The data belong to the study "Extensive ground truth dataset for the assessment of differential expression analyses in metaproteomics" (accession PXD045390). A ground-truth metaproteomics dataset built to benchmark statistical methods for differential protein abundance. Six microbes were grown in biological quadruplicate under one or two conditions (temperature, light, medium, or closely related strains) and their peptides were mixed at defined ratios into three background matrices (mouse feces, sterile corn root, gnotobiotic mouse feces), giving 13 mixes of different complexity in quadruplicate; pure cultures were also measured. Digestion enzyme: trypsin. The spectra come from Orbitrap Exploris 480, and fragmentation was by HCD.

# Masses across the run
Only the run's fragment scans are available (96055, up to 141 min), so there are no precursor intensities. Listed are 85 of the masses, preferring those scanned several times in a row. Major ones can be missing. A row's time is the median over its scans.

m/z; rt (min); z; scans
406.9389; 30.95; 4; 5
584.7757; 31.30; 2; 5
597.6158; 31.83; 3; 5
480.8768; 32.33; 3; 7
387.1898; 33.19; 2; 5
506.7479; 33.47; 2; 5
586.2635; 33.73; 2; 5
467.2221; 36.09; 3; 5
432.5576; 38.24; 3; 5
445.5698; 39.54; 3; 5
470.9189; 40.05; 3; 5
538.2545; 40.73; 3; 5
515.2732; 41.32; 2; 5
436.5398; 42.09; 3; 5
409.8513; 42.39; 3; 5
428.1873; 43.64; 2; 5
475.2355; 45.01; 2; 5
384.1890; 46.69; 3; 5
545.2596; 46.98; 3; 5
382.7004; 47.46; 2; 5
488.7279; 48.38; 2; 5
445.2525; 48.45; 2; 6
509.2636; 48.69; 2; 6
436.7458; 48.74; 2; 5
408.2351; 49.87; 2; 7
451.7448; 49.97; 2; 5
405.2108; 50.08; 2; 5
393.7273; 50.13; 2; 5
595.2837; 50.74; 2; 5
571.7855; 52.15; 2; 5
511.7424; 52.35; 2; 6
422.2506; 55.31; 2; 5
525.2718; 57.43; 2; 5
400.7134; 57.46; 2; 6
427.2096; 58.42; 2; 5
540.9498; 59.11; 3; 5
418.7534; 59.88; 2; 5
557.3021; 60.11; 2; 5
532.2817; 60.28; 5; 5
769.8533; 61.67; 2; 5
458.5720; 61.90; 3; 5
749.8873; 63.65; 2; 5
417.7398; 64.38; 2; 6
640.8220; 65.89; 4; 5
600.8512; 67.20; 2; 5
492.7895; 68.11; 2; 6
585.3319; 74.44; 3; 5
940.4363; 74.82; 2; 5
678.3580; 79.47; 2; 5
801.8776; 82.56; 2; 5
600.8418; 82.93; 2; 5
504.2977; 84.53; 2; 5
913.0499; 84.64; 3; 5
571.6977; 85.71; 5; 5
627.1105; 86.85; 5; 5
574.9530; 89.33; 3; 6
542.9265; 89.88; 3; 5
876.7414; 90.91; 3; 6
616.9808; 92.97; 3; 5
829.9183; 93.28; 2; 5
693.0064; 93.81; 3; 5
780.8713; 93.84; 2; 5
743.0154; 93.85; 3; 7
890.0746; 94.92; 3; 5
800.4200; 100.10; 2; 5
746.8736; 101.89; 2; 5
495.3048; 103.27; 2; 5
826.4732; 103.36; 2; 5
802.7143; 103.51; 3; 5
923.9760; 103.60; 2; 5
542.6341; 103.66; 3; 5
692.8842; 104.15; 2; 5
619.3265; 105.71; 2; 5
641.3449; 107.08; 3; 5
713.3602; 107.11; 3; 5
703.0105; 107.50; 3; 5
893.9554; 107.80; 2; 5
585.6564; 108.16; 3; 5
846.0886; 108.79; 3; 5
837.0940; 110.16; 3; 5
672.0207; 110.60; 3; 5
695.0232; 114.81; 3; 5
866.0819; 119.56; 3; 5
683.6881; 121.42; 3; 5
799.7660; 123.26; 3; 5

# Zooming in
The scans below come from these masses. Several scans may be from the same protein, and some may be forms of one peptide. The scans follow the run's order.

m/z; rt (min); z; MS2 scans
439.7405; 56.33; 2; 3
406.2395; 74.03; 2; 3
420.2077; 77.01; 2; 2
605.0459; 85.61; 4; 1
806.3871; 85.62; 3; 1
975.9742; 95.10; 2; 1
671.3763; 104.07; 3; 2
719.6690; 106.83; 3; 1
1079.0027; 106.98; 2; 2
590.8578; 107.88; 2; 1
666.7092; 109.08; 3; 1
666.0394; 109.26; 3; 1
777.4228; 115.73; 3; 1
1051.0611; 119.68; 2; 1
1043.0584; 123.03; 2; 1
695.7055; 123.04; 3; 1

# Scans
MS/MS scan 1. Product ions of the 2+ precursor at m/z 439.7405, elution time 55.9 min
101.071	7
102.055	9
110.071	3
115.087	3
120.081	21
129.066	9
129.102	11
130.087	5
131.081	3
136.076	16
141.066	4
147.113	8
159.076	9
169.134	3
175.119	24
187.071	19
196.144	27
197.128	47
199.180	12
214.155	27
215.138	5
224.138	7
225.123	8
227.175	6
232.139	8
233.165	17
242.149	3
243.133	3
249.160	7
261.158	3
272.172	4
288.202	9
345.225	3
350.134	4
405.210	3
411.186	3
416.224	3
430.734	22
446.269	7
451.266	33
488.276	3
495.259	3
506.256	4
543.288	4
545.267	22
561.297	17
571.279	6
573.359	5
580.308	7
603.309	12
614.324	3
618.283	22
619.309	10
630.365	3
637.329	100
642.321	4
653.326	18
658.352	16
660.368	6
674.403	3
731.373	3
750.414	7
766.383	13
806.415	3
Marked peaks: 101.07 -> a1, 102.06 -> Imm-E, 136.08 -> Imm-Y, 175.12 -> y1, 214.16 -> a2, 224.14 -> b2-H2O, 225.12 -> b2-NH3, 242.15 -> b2, 288.20 -> y2, 350.13 -> GEY internal, 411.19 -> b4-NH3, 430.73 -> precursor-H2O²⁺, 451.27 -> y3, 580.31 -> y4, 637.33 -> y5, 750.41 -> y6
Sequence: QIGEYLR (confidence 0.98)
From: Phosphate acyltransferase (plsX, Q1MIS7, Rhizobium johnstonii) (or a close relative)

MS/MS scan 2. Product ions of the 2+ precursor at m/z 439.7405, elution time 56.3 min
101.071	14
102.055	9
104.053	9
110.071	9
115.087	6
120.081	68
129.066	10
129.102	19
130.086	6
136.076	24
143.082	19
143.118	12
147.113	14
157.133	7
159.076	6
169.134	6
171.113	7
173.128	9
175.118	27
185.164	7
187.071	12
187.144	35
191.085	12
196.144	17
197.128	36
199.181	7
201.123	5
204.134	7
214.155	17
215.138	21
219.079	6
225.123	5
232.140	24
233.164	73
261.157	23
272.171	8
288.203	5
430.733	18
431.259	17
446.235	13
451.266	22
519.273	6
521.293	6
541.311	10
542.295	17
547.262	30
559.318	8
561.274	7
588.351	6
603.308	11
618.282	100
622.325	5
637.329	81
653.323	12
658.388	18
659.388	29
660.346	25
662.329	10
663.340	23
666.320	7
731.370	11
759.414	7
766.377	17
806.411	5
Same precursor as scan 1 and at about the same time. The peaks in common include that scan's y1, y2, y3 and y5.
Marked peaks: 101.07 -> a1, 102.06 -> Imm-E, 136.08 -> Imm-Y, 175.12 -> y1, 214.16 -> a2, 225.12 -> b2-NH3, 288.20 -> y2, 430.73 -> precursor-H2O²⁺, 451.27 -> y3, 637.33 -> y5
Sequence: QIGEYLR (confidence 0.90)
From: Phosphate acyltransferase (plsX, Q1MIS7, Rhizobium johnstonii) (or a close relative)
Looks chimeric with: FRNEIVQGIGGK [z=3] - 147.11 -> y1, 204.13 -> y2, 261.16 -> y3, 431.26 -> y5, 547.26 -> b4, 559.32 -> y6, 658.39 -> y7, 660.35 -> b5, 759.41 -> b6

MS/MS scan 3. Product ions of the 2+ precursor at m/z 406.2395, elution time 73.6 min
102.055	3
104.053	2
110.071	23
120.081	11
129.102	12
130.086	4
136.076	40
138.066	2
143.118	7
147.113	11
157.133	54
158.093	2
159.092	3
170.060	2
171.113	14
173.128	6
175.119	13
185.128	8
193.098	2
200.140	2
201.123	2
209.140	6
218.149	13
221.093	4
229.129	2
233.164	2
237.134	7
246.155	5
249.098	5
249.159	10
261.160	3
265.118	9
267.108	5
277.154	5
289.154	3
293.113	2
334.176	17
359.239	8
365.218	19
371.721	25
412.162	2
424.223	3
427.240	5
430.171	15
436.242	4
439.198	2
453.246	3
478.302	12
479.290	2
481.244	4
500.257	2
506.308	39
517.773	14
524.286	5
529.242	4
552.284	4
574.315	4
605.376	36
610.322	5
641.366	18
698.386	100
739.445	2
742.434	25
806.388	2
Marked peaks: 120.08 -> Imm-F, 129.10 -> y1-H2O, 130.09 -> y1-NH3, 136.08 -> Imm-Y, 143.12 -> a2, 147.11 -> y1, 171.11 -> b2, 200.14 -> y2-H2O, 201.12 -> y2-NH3, 218.15 -> y2, 334.18 -> b3, 365.22 -> y3, 424.22 -> YLF internal, 478.30 -> y4, 481.24 -> GYLF internal, 641.37 -> y5, 698.39 -> y6
Sequence: IGYLFAK (confidence 0.95)
From: Phosphate acyltransferase (plsX, Q1MIS7, Rhizobium johnstonii)
Looks chimeric with: ALYEHVFLAR [z=3] - 175.12 -> y1, 185.13 -> b2, 246.16 -> y2, 359.24 -> y3, 506.31 -> y4, 605.38 -> y5, 742.43 -> y6

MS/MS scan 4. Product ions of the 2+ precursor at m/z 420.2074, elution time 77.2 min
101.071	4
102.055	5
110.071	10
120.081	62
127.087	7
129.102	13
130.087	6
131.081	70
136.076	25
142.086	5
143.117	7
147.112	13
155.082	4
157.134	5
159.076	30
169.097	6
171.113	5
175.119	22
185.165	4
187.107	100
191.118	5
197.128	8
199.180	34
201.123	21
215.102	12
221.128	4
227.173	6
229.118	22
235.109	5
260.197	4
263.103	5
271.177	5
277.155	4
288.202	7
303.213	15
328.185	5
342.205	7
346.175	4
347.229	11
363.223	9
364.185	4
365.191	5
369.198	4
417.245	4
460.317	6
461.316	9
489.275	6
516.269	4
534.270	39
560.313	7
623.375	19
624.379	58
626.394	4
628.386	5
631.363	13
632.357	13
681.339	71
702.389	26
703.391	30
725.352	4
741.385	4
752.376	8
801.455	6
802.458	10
Marked peaks: 120.08 -> Imm-F, 131.08 -> a2, 159.08 -> b2, 175.12 -> y1, 271.18 -> y2-NH3, 288.20 -> y2, 534.27 -> y4, 681.34 -> y5, 752.38 -> y6
Sequence: SAFDMLR (confidence 0.75)
From: Phosphate acyltransferase (plsX, Q1MIS7, Rhizobium johnstonii), if the peptide is right
Looks chimeric with: LLDLVAAAADKR [z=3] - 227.17 -> b2, 303.21 -> y2, 342.21 -> b3, 489.28 -> y4, 560.31 -> y5, 702.39 -> y7, 801.46 -> y8

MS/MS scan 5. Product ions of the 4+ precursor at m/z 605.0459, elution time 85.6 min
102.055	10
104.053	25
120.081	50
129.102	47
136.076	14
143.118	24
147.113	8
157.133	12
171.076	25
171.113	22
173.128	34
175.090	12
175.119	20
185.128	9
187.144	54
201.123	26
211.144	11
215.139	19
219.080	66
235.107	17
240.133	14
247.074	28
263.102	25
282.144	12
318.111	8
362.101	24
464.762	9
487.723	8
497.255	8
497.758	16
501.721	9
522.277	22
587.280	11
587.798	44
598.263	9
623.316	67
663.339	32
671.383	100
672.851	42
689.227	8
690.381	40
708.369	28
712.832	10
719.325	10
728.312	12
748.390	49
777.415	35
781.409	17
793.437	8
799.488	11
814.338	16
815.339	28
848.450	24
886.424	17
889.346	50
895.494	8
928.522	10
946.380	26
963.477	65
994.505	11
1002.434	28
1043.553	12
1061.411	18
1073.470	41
Marked peaks: 102.06 -> Imm-E, 104.05 -> Imm-M, 120.08 -> Imm-F, 173.13 -> a2, 175.12 -> y1, 201.12 -> b2, 318.11 -> AMD internal, 464.76 -> y8²⁺, 501.72 -> b8²⁺, 522.28 -> y9²⁺, 587.80 -> y10²⁺, 623.32 -> y11²⁺, 671.38 -> y6, 672.85 -> y12²⁺, 708.37 -> y13²⁺, 889.35 -> b7, 928.52 -> y8, 1002.43 -> b8, 1043.55 -> y9, 1073.47 -> b9
Sequence: SIFHDC[Carbamidomethyl]ELAVAMDEKPSQALR (confidence 0.50); alternatively SLFHDC[Carbamidomethyl]ELAVAMDEKPSQALR (confidence 0.50)
From: Phosphate acyltransferase (plsX, Q1MIS7, Rhizobium johnstonii)
Looks chimeric with: DMDASPLGFEK [z=2] - 147.11 -> y1, 247.07 -> b2, 362.10 -> b3, 690.38 -> y6, 777.42 -> y7, 848.45 -> y8, 963.48 -> y9

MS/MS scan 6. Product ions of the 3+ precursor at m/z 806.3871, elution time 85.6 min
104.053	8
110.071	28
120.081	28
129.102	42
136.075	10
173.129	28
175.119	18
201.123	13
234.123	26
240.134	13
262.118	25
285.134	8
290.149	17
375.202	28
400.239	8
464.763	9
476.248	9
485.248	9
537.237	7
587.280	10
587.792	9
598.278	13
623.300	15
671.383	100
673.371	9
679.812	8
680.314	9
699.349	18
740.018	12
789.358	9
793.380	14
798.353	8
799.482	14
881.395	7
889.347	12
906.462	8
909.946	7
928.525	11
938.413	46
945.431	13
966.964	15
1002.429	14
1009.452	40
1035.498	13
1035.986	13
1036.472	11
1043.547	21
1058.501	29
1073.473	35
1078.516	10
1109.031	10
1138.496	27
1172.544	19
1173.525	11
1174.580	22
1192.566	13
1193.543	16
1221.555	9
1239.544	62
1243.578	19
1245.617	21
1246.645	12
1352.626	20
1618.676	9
Marked peaks: 104.05 -> Imm-M, 110.07 -> Imm-H, 120.08 -> Imm-F, 173.13 -> a2, 175.12 -> y1, 201.12 -> b2, 234.12 -> b4-H2O²⁺, 285.13 -> FH internal, 400.24 -> y7²⁺, 464.76 -> y8²⁺, 485.25 -> b4, 537.24 -> b9²⁺, 587.79 -> y10²⁺, 671.38 -> y6, 799.48 -> y7, 889.35 -> b7, 928.53 -> y8, 966.96 -> y17²⁺, 1002.43 -> b8, 1035.50 -> y18²⁺, 1043.55 -> y9, 1073.47 -> b9, 1109.03 -> y19²⁺, 1172.54 -> b10, 1174.58 -> y10, 1243.58 -> b11, 1245.62 -> y11, 1618.68 -> b14
Sequence: SIFHDC[Carbamidomethyl]ELAVAMDEKPSQALR (confidence 0.50); alternatively SLFHDC[Carbamidomethyl]ELAVAMDEKPSQALR (confidence 0.50)
From: Phosphate acyltransferase (plsX, Q1MIS7, Rhizobium johnstonii)
Looks chimeric with: NFLTEAGC[Carbamidomethyl]EQFAAR [z=2] - 262.12 -> b2, 375.20 -> b3, 476.25 -> b4, 881.40 -> y7, 938.41 -> y8, 1009.45 -> y9, 1138.50 -> y10, 1239.54 -> y11, 1352.63 -> y12

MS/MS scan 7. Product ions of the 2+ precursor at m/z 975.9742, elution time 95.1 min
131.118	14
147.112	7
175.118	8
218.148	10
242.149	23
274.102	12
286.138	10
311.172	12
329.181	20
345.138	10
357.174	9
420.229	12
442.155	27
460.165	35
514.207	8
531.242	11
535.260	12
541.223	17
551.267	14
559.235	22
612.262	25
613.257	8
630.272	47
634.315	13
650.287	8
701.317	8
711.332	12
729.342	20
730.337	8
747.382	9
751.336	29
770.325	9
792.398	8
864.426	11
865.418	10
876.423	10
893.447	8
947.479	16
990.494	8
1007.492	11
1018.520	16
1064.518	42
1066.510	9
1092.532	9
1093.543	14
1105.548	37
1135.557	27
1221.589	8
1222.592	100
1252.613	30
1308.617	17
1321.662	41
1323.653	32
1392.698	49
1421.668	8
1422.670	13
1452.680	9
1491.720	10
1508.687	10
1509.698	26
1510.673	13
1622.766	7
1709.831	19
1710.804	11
Marked peaks: 147.11 -> y1, 218.15 -> y2, 274.10 -> b3, 286.14 -> ADV internal, 345.14 -> b4, 357.17 -> ADVA internal, 420.23 -> y4, 442.16 -> b5-H2O, 460.17 -> b5, 531.24 -> a6, 541.22 -> b6-H2O, 551.27 -> y5, 559.24 -> b6, 612.26 -> b7-H2O, 630.27 -> b7, 711.33 -> b8-H2O, 729.34 -> b8, 792.40 -> y8, 876.42 -> y9-NH3, 893.45 -> y9, 1007.49 -> y10, 1064.52 -> y11, 1135.56 -> y12, 1222.59 -> y13, 1321.66 -> y14, 1392.70 -> y15
Sequence: TGDADVAVSAGNTGALMAMAK (confidence 0.90)
From: Phosphate acyltransferase (plsX, Q1MIS7, Rhizobium johnstonii)
Looks chimeric with: LQSLSNSQDLITDSSWR [z=2] - 175.12 -> y1, 242.15 -> b2, 329.18 -> b3, 535.26 -> y4, 650.29 -> y5, 751.34 -> y6, 1092.53 -> y9, 1421.67 -> y12, 1508.69 -> y13

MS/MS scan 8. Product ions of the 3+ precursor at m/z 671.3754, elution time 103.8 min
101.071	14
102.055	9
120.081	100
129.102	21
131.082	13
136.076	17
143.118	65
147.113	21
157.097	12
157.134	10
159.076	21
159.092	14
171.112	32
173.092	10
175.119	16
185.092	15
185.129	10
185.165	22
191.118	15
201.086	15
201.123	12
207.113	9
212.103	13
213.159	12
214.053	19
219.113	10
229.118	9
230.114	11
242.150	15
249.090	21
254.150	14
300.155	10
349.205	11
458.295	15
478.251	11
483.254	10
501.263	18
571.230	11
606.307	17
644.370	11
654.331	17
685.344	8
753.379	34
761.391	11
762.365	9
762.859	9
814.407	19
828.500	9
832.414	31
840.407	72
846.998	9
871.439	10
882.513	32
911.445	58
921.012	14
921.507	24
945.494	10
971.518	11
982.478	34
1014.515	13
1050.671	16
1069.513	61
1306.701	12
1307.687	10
Marked peaks: 102.06 -> Imm-E, 129.10 -> y1-H2O, 147.11 -> y1, 159.09 -> Imm-W, 185.09 -> b2-CH4SO, 249.09 -> b2, 458.30 -> y4, 483.25 -> b5-CH4SO, 644.37 -> y5, 828.50 -> y7, 832.41 -> b7, 847.00 -> y15²⁺, 882.51 -> y16²⁺, 911.45 -> b8-H2O, 982.48 -> b9-H2O
Sequence: TM[Oxidation]ANIERPAIAAIWPTLK (confidence 0.90)
From: Phosphate acyltransferase (plsX, Q1MIS7, Rhizobium johnstonii)
Looks chimeric with: ASLQTPSFISAASFQETTK [z=3] - 159.08 -> b2, 478.25 -> y4, 501.26 -> b5, 606.31 -> y5, 753.38 -> y6, 840.41 -> y7, 1069.51 -> y10

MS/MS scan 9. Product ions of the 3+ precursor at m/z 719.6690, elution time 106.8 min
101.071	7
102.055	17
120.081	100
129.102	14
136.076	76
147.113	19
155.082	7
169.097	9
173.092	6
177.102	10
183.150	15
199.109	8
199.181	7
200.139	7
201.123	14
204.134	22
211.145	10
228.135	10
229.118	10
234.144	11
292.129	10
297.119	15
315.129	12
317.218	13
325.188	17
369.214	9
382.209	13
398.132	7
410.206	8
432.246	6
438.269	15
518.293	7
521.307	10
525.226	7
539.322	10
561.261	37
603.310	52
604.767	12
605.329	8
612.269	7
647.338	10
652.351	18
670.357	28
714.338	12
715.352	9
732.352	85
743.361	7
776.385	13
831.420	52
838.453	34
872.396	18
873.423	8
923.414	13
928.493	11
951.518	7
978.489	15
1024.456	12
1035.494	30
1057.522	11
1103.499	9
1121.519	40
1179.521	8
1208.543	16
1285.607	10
Marked peaks: 102.06 -> a1, 120.08 -> Imm-F, 129.10 -> y1-H2O, 136.08 -> Imm-Y, 147.11 -> y1, 173.09 -> a2, 200.14 -> NI-CO internal, 201.12 -> SL internal, 204.13 -> y2, 228.14 -> NI internal, 229.12 -> ID internal, 292.13 -> SGF internal, 297.12 -> b3-H2O, 315.13 -> b3, 317.22 -> y3, 410.21 -> b4-H2O, 432.25 -> y4, 525.23 -> b5-H2O, 603.31 -> y6, 612.27 -> b6-H2O, 714.34 -> y7-H2O, 732.35 -> y7, 743.36 -> b7, 831.42 -> y8, 872.40 -> b8, 978.49 -> y9, 1179.52 -> b11, 1285.61 -> y12
Sequence: EANIDSLEYSGFVEGNDLGK (confidence 0.99)
From: Phosphate acyltransferase (plsX, Q1MIS7, Rhizobium johnstonii)
Looks chimeric with: PINITMPALSPTM[Oxidation]EEGNLSK [z=3] - 211.15 -> b2, 234.14 -> y2, 325.19 -> b3, 438.27 -> b4, 518.29 -> y5, 539.32 -> b5, 647.34 -> y6, 670.36 -> b6, 838.45 -> b8, 923.41 -> y8, 1024.46 -> y9, 1121.52 -> y10, 1208.54 -> y11

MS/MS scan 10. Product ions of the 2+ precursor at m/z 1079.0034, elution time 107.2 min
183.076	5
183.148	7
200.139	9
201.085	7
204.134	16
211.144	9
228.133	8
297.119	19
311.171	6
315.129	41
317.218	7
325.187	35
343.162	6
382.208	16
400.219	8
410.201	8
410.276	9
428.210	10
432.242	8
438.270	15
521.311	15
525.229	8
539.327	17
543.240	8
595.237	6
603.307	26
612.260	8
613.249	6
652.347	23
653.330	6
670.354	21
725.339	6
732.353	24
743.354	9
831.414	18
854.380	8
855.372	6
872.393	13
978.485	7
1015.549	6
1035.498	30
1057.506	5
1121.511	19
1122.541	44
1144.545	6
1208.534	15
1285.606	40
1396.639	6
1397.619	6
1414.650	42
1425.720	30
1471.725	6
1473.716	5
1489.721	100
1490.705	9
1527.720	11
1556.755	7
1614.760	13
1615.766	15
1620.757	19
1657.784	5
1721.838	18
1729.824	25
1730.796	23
Same neutral mass as scan 9, at another charge and at about the same time. The peaks in common include scan 9's y2, y3, y4, y6, y7, y8, y9 and y12.
Marked peaks: 183.08 -> b2-H2O, 200.14 -> NI-CO internal, 201.09 -> b2, 204.13 -> y2, 228.13 -> NI internal, 297.12 -> b3-H2O, 315.13 -> b3, 317.22 -> y3, 343.16 -> NID internal, 400.22 -> a4, 410.20 -> b4-H2O, 428.21 -> b4, 432.24 -> y4, 525.23 -> b5-H2O, 543.24 -> b5, 603.31 -> y6, 612.26 -> b6-H2O, 613.25 -> b6-NH3, 725.34 -> b7-H2O, 732.35 -> y7, 743.35 -> b7, 831.41 -> y8, 854.38 -> b8-H2O, 855.37 -> b8-NH3, 872.39 -> b8, 978.49 -> y9, 1035.50 -> y10, 1122.54 -> y11, 1285.61 -> y12, 1396.64 -> y13-H2O, 1397.62 -> y13-NH3, 1414.65 -> y13, 1527.72 -> y14, 1614.76 -> y15, 1615.77 -> y15 M+1
Sequence: EANIDSLEYSGFVEGNDLGK (confidence 0.99)
From: Phosphate acyltransferase (plsX, Q1MIS7, Rhizobium johnstonii)

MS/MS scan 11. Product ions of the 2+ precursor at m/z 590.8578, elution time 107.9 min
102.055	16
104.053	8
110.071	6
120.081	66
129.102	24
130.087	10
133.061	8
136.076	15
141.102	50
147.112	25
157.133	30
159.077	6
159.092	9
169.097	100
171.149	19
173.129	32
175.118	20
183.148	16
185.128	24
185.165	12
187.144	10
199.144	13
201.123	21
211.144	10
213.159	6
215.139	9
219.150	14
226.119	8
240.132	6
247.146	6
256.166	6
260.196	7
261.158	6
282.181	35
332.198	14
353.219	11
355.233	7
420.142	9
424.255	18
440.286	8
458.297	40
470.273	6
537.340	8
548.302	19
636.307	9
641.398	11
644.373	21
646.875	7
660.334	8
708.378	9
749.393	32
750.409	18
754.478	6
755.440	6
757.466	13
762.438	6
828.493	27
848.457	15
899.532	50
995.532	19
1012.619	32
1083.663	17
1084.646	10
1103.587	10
Relative to scan 8, the neutral mass is about 831.40 Da lighter. Shared peaks include scan 8's y1, y4, y5 and y7.
Marked peaks: 129.10 -> y1-H2O, 130.09 -> y1-NH3, 141.10 -> a2, 147.11 -> y1, 157.13 -> AI-CO internal, 159.09 -> Imm-W, 169.10 -> b2, 185.13 -> AI internal, 187.14 -> TL-CO internal, 215.14 -> TL internal, 256.17 -> AIA internal, 260.20 -> y2, 282.18 -> b3, 353.22 -> b4, 424.26 -> b5, 440.29 -> y4-H2O, 458.30 -> y4, 537.34 -> b6, 644.37 -> y5, 757.47 -> y6, 828.49 -> y7, 899.53 -> y8, 1012.62 -> y9, 1083.66 -> y10
Sequence: PAIAAIWPTLK (confidence 0.99)
From: Phosphate acyltransferase (plsX, Q1MIS7, Rhizobium johnstonii)

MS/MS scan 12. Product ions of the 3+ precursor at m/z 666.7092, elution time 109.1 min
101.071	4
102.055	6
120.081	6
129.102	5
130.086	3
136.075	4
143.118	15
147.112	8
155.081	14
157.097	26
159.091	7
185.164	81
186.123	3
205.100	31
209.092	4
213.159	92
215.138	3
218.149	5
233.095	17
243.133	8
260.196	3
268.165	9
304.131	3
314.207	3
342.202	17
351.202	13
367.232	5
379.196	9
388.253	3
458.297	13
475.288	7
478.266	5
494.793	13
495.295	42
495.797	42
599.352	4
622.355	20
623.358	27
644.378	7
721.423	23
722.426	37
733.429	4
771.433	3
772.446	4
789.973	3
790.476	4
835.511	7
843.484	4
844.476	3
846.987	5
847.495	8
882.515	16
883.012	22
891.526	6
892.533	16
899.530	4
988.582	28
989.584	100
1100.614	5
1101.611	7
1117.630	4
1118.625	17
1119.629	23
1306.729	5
Marked peaks: 102.06 -> Imm-E, 129.10 -> y1-H2O, 130.09 -> y1-NH3, 147.11 -> y1, 159.09 -> Imm-W, 205.10 -> a2, 233.10 -> b2, 260.20 -> y2, 304.13 -> b3, 458.30 -> y4, 644.38 -> y5, 733.43 -> y13²⁺, 789.97 -> y14²⁺, 790.48 -> y14²⁺ M+1, 846.99 -> y15²⁺, 847.50 -> y15²⁺ M+1, 882.52 -> y16²⁺, 883.01 -> y16²⁺ M+1, 899.53 -> y8
Sequence: TMANIERPAIAAIWPTLK with an M+2 precursor (confidence 0.90)
From: Phosphate acyltransferase (plsX, Q1MIS7, Rhizobium johnstonii)

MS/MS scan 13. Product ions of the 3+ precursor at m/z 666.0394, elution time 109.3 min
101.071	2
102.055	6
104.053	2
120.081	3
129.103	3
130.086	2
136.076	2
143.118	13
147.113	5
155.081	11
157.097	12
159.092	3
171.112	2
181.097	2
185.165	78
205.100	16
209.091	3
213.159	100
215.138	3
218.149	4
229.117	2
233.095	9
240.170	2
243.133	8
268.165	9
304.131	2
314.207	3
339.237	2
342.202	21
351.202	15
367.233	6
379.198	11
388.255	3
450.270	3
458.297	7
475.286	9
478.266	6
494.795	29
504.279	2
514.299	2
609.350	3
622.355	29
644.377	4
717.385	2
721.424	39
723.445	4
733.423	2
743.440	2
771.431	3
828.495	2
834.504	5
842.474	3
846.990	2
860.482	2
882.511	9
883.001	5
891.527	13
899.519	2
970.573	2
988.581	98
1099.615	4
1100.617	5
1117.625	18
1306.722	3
Compared with scan 8, this peptide measures about 16.01 Da lighter. Recurring here: scan 8's y1, y4, y5, y7, y15²⁺ and y16²⁺.
Marked peaks: 102.06 -> Imm-E, 104.05 -> Imm-M, 129.10 -> y1-H2O, 130.09 -> y1-NH3, 147.11 -> y1, 159.09 -> Imm-W, 205.10 -> a2, 233.10 -> b2, 304.13 -> b3, 450.27 -> y8²⁺, 458.30 -> y4, 644.38 -> y5, 733.42 -> y13²⁺, 828.50 -> y7, 846.99 -> y15²⁺, 882.51 -> y16²⁺, 899.52 -> y8
Sequence: TMANIERPAIAAIWPTLK (confidence 0.90)
From: Phosphate acyltransferase (plsX, Q1MIS7, Rhizobium johnstonii)
Looks chimeric with: VLEPGIVFSGLAK [z=2] - 213.16 -> b2, 218.15 -> y2, 342.20 -> b3, 388.26 -> y4, 475.29 -> y5, 622.36 -> y6, 721.42 -> y7, 834.50 -> y8, 891.53 -> y9, 988.58 -> y10, 1117.63 -> y11

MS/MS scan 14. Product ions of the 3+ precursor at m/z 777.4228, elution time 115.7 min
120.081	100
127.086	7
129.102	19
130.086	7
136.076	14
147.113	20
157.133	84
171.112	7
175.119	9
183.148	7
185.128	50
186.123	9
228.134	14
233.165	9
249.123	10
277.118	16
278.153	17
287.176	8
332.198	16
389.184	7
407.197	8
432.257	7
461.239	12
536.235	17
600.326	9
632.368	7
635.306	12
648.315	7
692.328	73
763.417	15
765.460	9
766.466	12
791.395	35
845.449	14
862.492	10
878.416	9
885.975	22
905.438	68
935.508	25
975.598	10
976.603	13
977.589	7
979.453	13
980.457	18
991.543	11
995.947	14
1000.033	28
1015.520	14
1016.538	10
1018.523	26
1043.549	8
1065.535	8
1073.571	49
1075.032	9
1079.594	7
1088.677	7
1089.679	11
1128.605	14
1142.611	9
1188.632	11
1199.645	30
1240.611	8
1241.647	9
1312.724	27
Marked peaks: 120.08 -> Imm-F, 129.10 -> y1-H2O, 130.09 -> y1-NH3, 147.11 -> y1, 157.13 -> a2, 171.11 -> GL internal, 185.13 -> b2, 228.13 -> LN internal, 249.12 -> FE-CO internal, 277.12 -> FE internal, 278.15 -> y2, 332.20 -> b3, 389.18 -> y3-H2O, 407.20 -> y3, 461.24 -> b4, 536.24 -> y4, 600.33 -> b11²⁺, 635.31 -> y5, 692.33 -> y6, 791.40 -> y7, 845.45 -> b7, 885.98 -> y16²⁺, 905.44 -> y8, 935.51 -> y17²⁺, 1000.03 -> y18²⁺, 1018.52 -> y9, 1043.55 -> b9, 1073.57 -> y19²⁺, 1142.61 -> b10, 1188.63 -> y11, 1199.65 -> b11, 1312.72 -> b12
Sequence: ALFEVERPTVGLLNVGVEEMK (confidence 0.99)
From: Phosphate acyltransferase (plsX, Q1MIS7, Rhizobium johnstonii)
Looks chimeric with: KLPAQAGVPIIFLTTESDADLK [z=3] - 648.32 -> y6, 765.46 -> b8, 878.42 -> y8, 975.60 -> b10, 979.45 -> y9, 1088.68 -> b11

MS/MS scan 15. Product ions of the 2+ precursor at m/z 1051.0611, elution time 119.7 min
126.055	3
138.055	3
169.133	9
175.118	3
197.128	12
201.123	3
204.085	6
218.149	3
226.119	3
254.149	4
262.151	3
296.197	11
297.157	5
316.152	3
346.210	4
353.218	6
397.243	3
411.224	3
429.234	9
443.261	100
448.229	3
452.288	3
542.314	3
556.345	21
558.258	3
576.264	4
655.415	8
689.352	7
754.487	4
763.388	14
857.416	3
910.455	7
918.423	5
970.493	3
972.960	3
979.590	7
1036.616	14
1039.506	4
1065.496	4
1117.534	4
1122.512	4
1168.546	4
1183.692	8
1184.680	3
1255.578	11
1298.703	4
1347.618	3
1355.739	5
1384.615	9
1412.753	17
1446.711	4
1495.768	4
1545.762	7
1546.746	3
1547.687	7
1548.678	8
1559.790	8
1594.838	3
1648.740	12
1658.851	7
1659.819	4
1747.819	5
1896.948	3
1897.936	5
Marked peaks: 201.12 -> b2, 218.15 -> y2, 226.12 -> PQ internal, 296.20 -> b3-H2O, 297.16 -> PGAA internal, 316.15 -> SLD internal, 346.21 -> y4, 411.22 -> b4-H2O, 429.23 -> b4, 443.26 -> y5, 542.31 -> b5, 556.35 -> y6, 655.42 -> y7, 689.35 -> b6, 754.49 -> y8, 918.42 -> b9, 979.59 -> y10, 1036.62 -> y11, 1065.50 -> b10, 1122.51 -> b11, 1183.69 -> y12, 1298.70 -> y13, 1347.62 -> b13, 1355.74 -> y14, 1412.75 -> y15, 1446.71 -> b14, 1545.76 -> b15, 1559.79 -> y16, 1594.84 -> b16-CH4SO, 1658.85 -> b16
Sequence: ISLDLM[Oxidation]GGDFGPQVVIPGAAK (confidence 0.90)
From: Phosphate acyltransferase (plsX, Q1MIS7, Rhizobium johnstonii)
Looks chimeric with: GVPVVTYESEEFPAFWSR [z=2] - 175.12 -> y1, 254.15 -> b3, 262.15 -> y2, 353.22 -> b4, 448.23 -> y3, 452.29 -> b5, 763.39 -> y6, 910.46 -> y7, 1039.51 -> y8, 1168.55 -> y9, 1255.58 -> y10, 1384.62 -> y11, 1547.69 -> y12

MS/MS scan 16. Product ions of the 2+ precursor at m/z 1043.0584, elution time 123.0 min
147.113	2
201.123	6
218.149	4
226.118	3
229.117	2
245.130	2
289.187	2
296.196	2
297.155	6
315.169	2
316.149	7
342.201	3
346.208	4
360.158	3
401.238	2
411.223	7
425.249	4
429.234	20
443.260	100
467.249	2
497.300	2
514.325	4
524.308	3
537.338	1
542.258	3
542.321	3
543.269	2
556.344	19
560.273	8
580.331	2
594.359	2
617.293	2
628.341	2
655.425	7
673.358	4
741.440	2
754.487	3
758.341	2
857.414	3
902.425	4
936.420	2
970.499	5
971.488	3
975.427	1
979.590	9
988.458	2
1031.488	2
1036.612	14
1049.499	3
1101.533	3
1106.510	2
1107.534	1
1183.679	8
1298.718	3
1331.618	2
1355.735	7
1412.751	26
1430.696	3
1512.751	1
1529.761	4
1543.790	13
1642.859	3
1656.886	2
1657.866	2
Against scan 15, the neutral mass is about 16.01 Da lighter. Shared peaks include scan 15's y6, y8, y10, y11, y12, y13, y14 and y15. Shifted by that mass: scan 15's b6 to 673.36, b9 to 902.43, b10 to 1049.50, b11 to 1106.51, b13 to 1331.62.
Marked peaks: 147.11 -> y1, 201.12 -> b2, 218.15 -> y2, 226.12 -> PQ internal, 229.12 -> LD internal, 245.13 -> LM internal, 289.19 -> y3, 296.20 -> b3-H2O, 297.16 -> PGAA internal, 316.15 -> SLD internal, 342.20 -> LDL internal, 346.21 -> y4, 360.16 -> DLM internal, 401.24 -> a4, 411.22 -> b4-H2O, 429.23 -> b4, 443.26 -> y5, 514.33 -> a5, 524.31 -> b5-H2O, 537.34 -> PQVVI internal, 542.32 -> b5, 556.34 -> y6, 673.36 -> b6, 754.49 -> y8, 902.43 -> b9, 979.59 -> y10, 1031.49 -> b10-H2O, 1036.61 -> y11, 1049.50 -> b10, 1106.51 -> b11, 1183.68 -> y12, 1298.72 -> y13, 1331.62 -> b13, 1355.74 -> y14, 1412.75 -> y15, 1430.70 -> b14, 1512.75 -> b15-NH3, 1529.76 -> b15, 1543.79 -> y16, 1642.86 -> b16, 1656.89 -> y17
Sequence: ISLDLMGGDFGPQVVIPGAAK (confidence 0.99)
From: Phosphate acyltransferase (plsX, Q1MIS7, Rhizobium johnstonii)

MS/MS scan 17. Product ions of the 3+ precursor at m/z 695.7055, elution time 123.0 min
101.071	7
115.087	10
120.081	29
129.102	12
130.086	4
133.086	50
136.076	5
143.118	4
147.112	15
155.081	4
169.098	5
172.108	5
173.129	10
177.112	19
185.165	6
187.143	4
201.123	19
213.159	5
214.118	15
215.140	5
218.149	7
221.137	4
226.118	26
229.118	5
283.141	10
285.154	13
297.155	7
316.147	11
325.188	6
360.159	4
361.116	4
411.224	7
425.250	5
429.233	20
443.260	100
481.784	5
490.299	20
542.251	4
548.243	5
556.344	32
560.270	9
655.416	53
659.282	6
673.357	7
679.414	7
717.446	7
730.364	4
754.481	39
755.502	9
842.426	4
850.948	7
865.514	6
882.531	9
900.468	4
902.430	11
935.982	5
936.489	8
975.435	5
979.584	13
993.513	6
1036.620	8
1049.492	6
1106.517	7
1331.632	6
Same neutral mass as scan 16, at another charge and at about the same time. Recurring here: that scan's b13, y1, y2, y5, y6, y8, y10 and y11.
Marked peaks: 101.07 -> Imm-Q, 120.08 -> Imm-F, 129.10 -> y1-H2O, 130.09 -> y1-NH3, 147.11 -> y1, 155.08 -> GP internal, 173.13 -> a2, 185.17 -> VI-CO internal, 201.12 -> b2, 213.16 -> VI internal, 218.15 -> y2, 226.12 -> PQ internal, 229.12 -> LD internal, 283.14 -> GPQ internal, 297.16 -> PGAA internal, 316.15 -> SLD internal, 325.19 -> PQV internal, 360.16 -> DLM internal, 361.12 -> MGGD internal, 411.22 -> b4-H2O, 429.23 -> b4, 443.26 -> y5, 481.78 -> y10-NH3²⁺, 490.30 -> y10²⁺, 556.34 -> y6, 655.42 -> y7, 673.36 -> b6, 754.48 -> y8, 865.51 -> y9-NH3, 882.53 -> y9, 902.43 -> b9, 979.58 -> y10, 1036.62 -> y11, 1049.49 -> b10, 1106.52 -> b11, 1331.63 -> b13
Sequence: ISLDLMGGDFGPQVVIPGAAK (confidence 0.99)
From: Phosphate acyltransferase (plsX, Q1MIS7, Rhizobium johnstonii)

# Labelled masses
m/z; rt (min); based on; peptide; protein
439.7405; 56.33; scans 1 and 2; QIGEYLR; plsX (or a close relative)
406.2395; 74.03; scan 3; IGYLFAK; plsX
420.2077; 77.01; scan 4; SAFDMLR (uncertain); plsX, if the peptide is right
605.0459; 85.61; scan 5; SIFHDC[Carbamidomethyl]ELAVAMDEKPSQALR (I or L uncertain); plsX
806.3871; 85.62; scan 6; SIFHDC[Carbamidomethyl]ELAVAMDEKPSQALR (I or L uncertain); plsX
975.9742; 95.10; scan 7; TGDADVAVSAGNTGALMAMAK; plsX
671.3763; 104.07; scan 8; TM[Oxidation]ANIERPAIAAIWPTLK; plsX
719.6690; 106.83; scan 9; EANIDSLEYSGFVEGNDLGK; plsX
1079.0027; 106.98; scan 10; EANIDSLEYSGFVEGNDLGK; plsX
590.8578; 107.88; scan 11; PAIAAIWPTLK; plsX
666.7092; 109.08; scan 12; TMANIERPAIAAIWPTLK with an M+2 precursor; plsX
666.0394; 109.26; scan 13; TMANIERPAIAAIWPTLK; plsX
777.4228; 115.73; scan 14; ALFEVERPTVGLLNVGVEEMK; plsX
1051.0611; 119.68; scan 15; ISLDLM[Oxidation]GGDFGPQVVIPGAAK; plsX
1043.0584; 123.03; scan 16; ISLDLMGGDFGPQVVIPGAAK; plsX
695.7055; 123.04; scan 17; ISLDLMGGDFGPQVVIPGAAK; plsX

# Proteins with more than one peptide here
- Scans 1, 2, 3, 5, 6, 7, 8, 9, 10, 11, 12, 13, 14, 15, 16 and 17: 9 peptides of Phosphate acyltransferase (plsX, Q1MIS7, Rhizobium johnstonii). These scans cover residues 4-24, 57-77, 94-114, 119-136, 168-188, 202-221, 247-253 and 264-270 of its 348 residues. 1 of the peptides could also come from a close relative. Scan 4 may belong here too.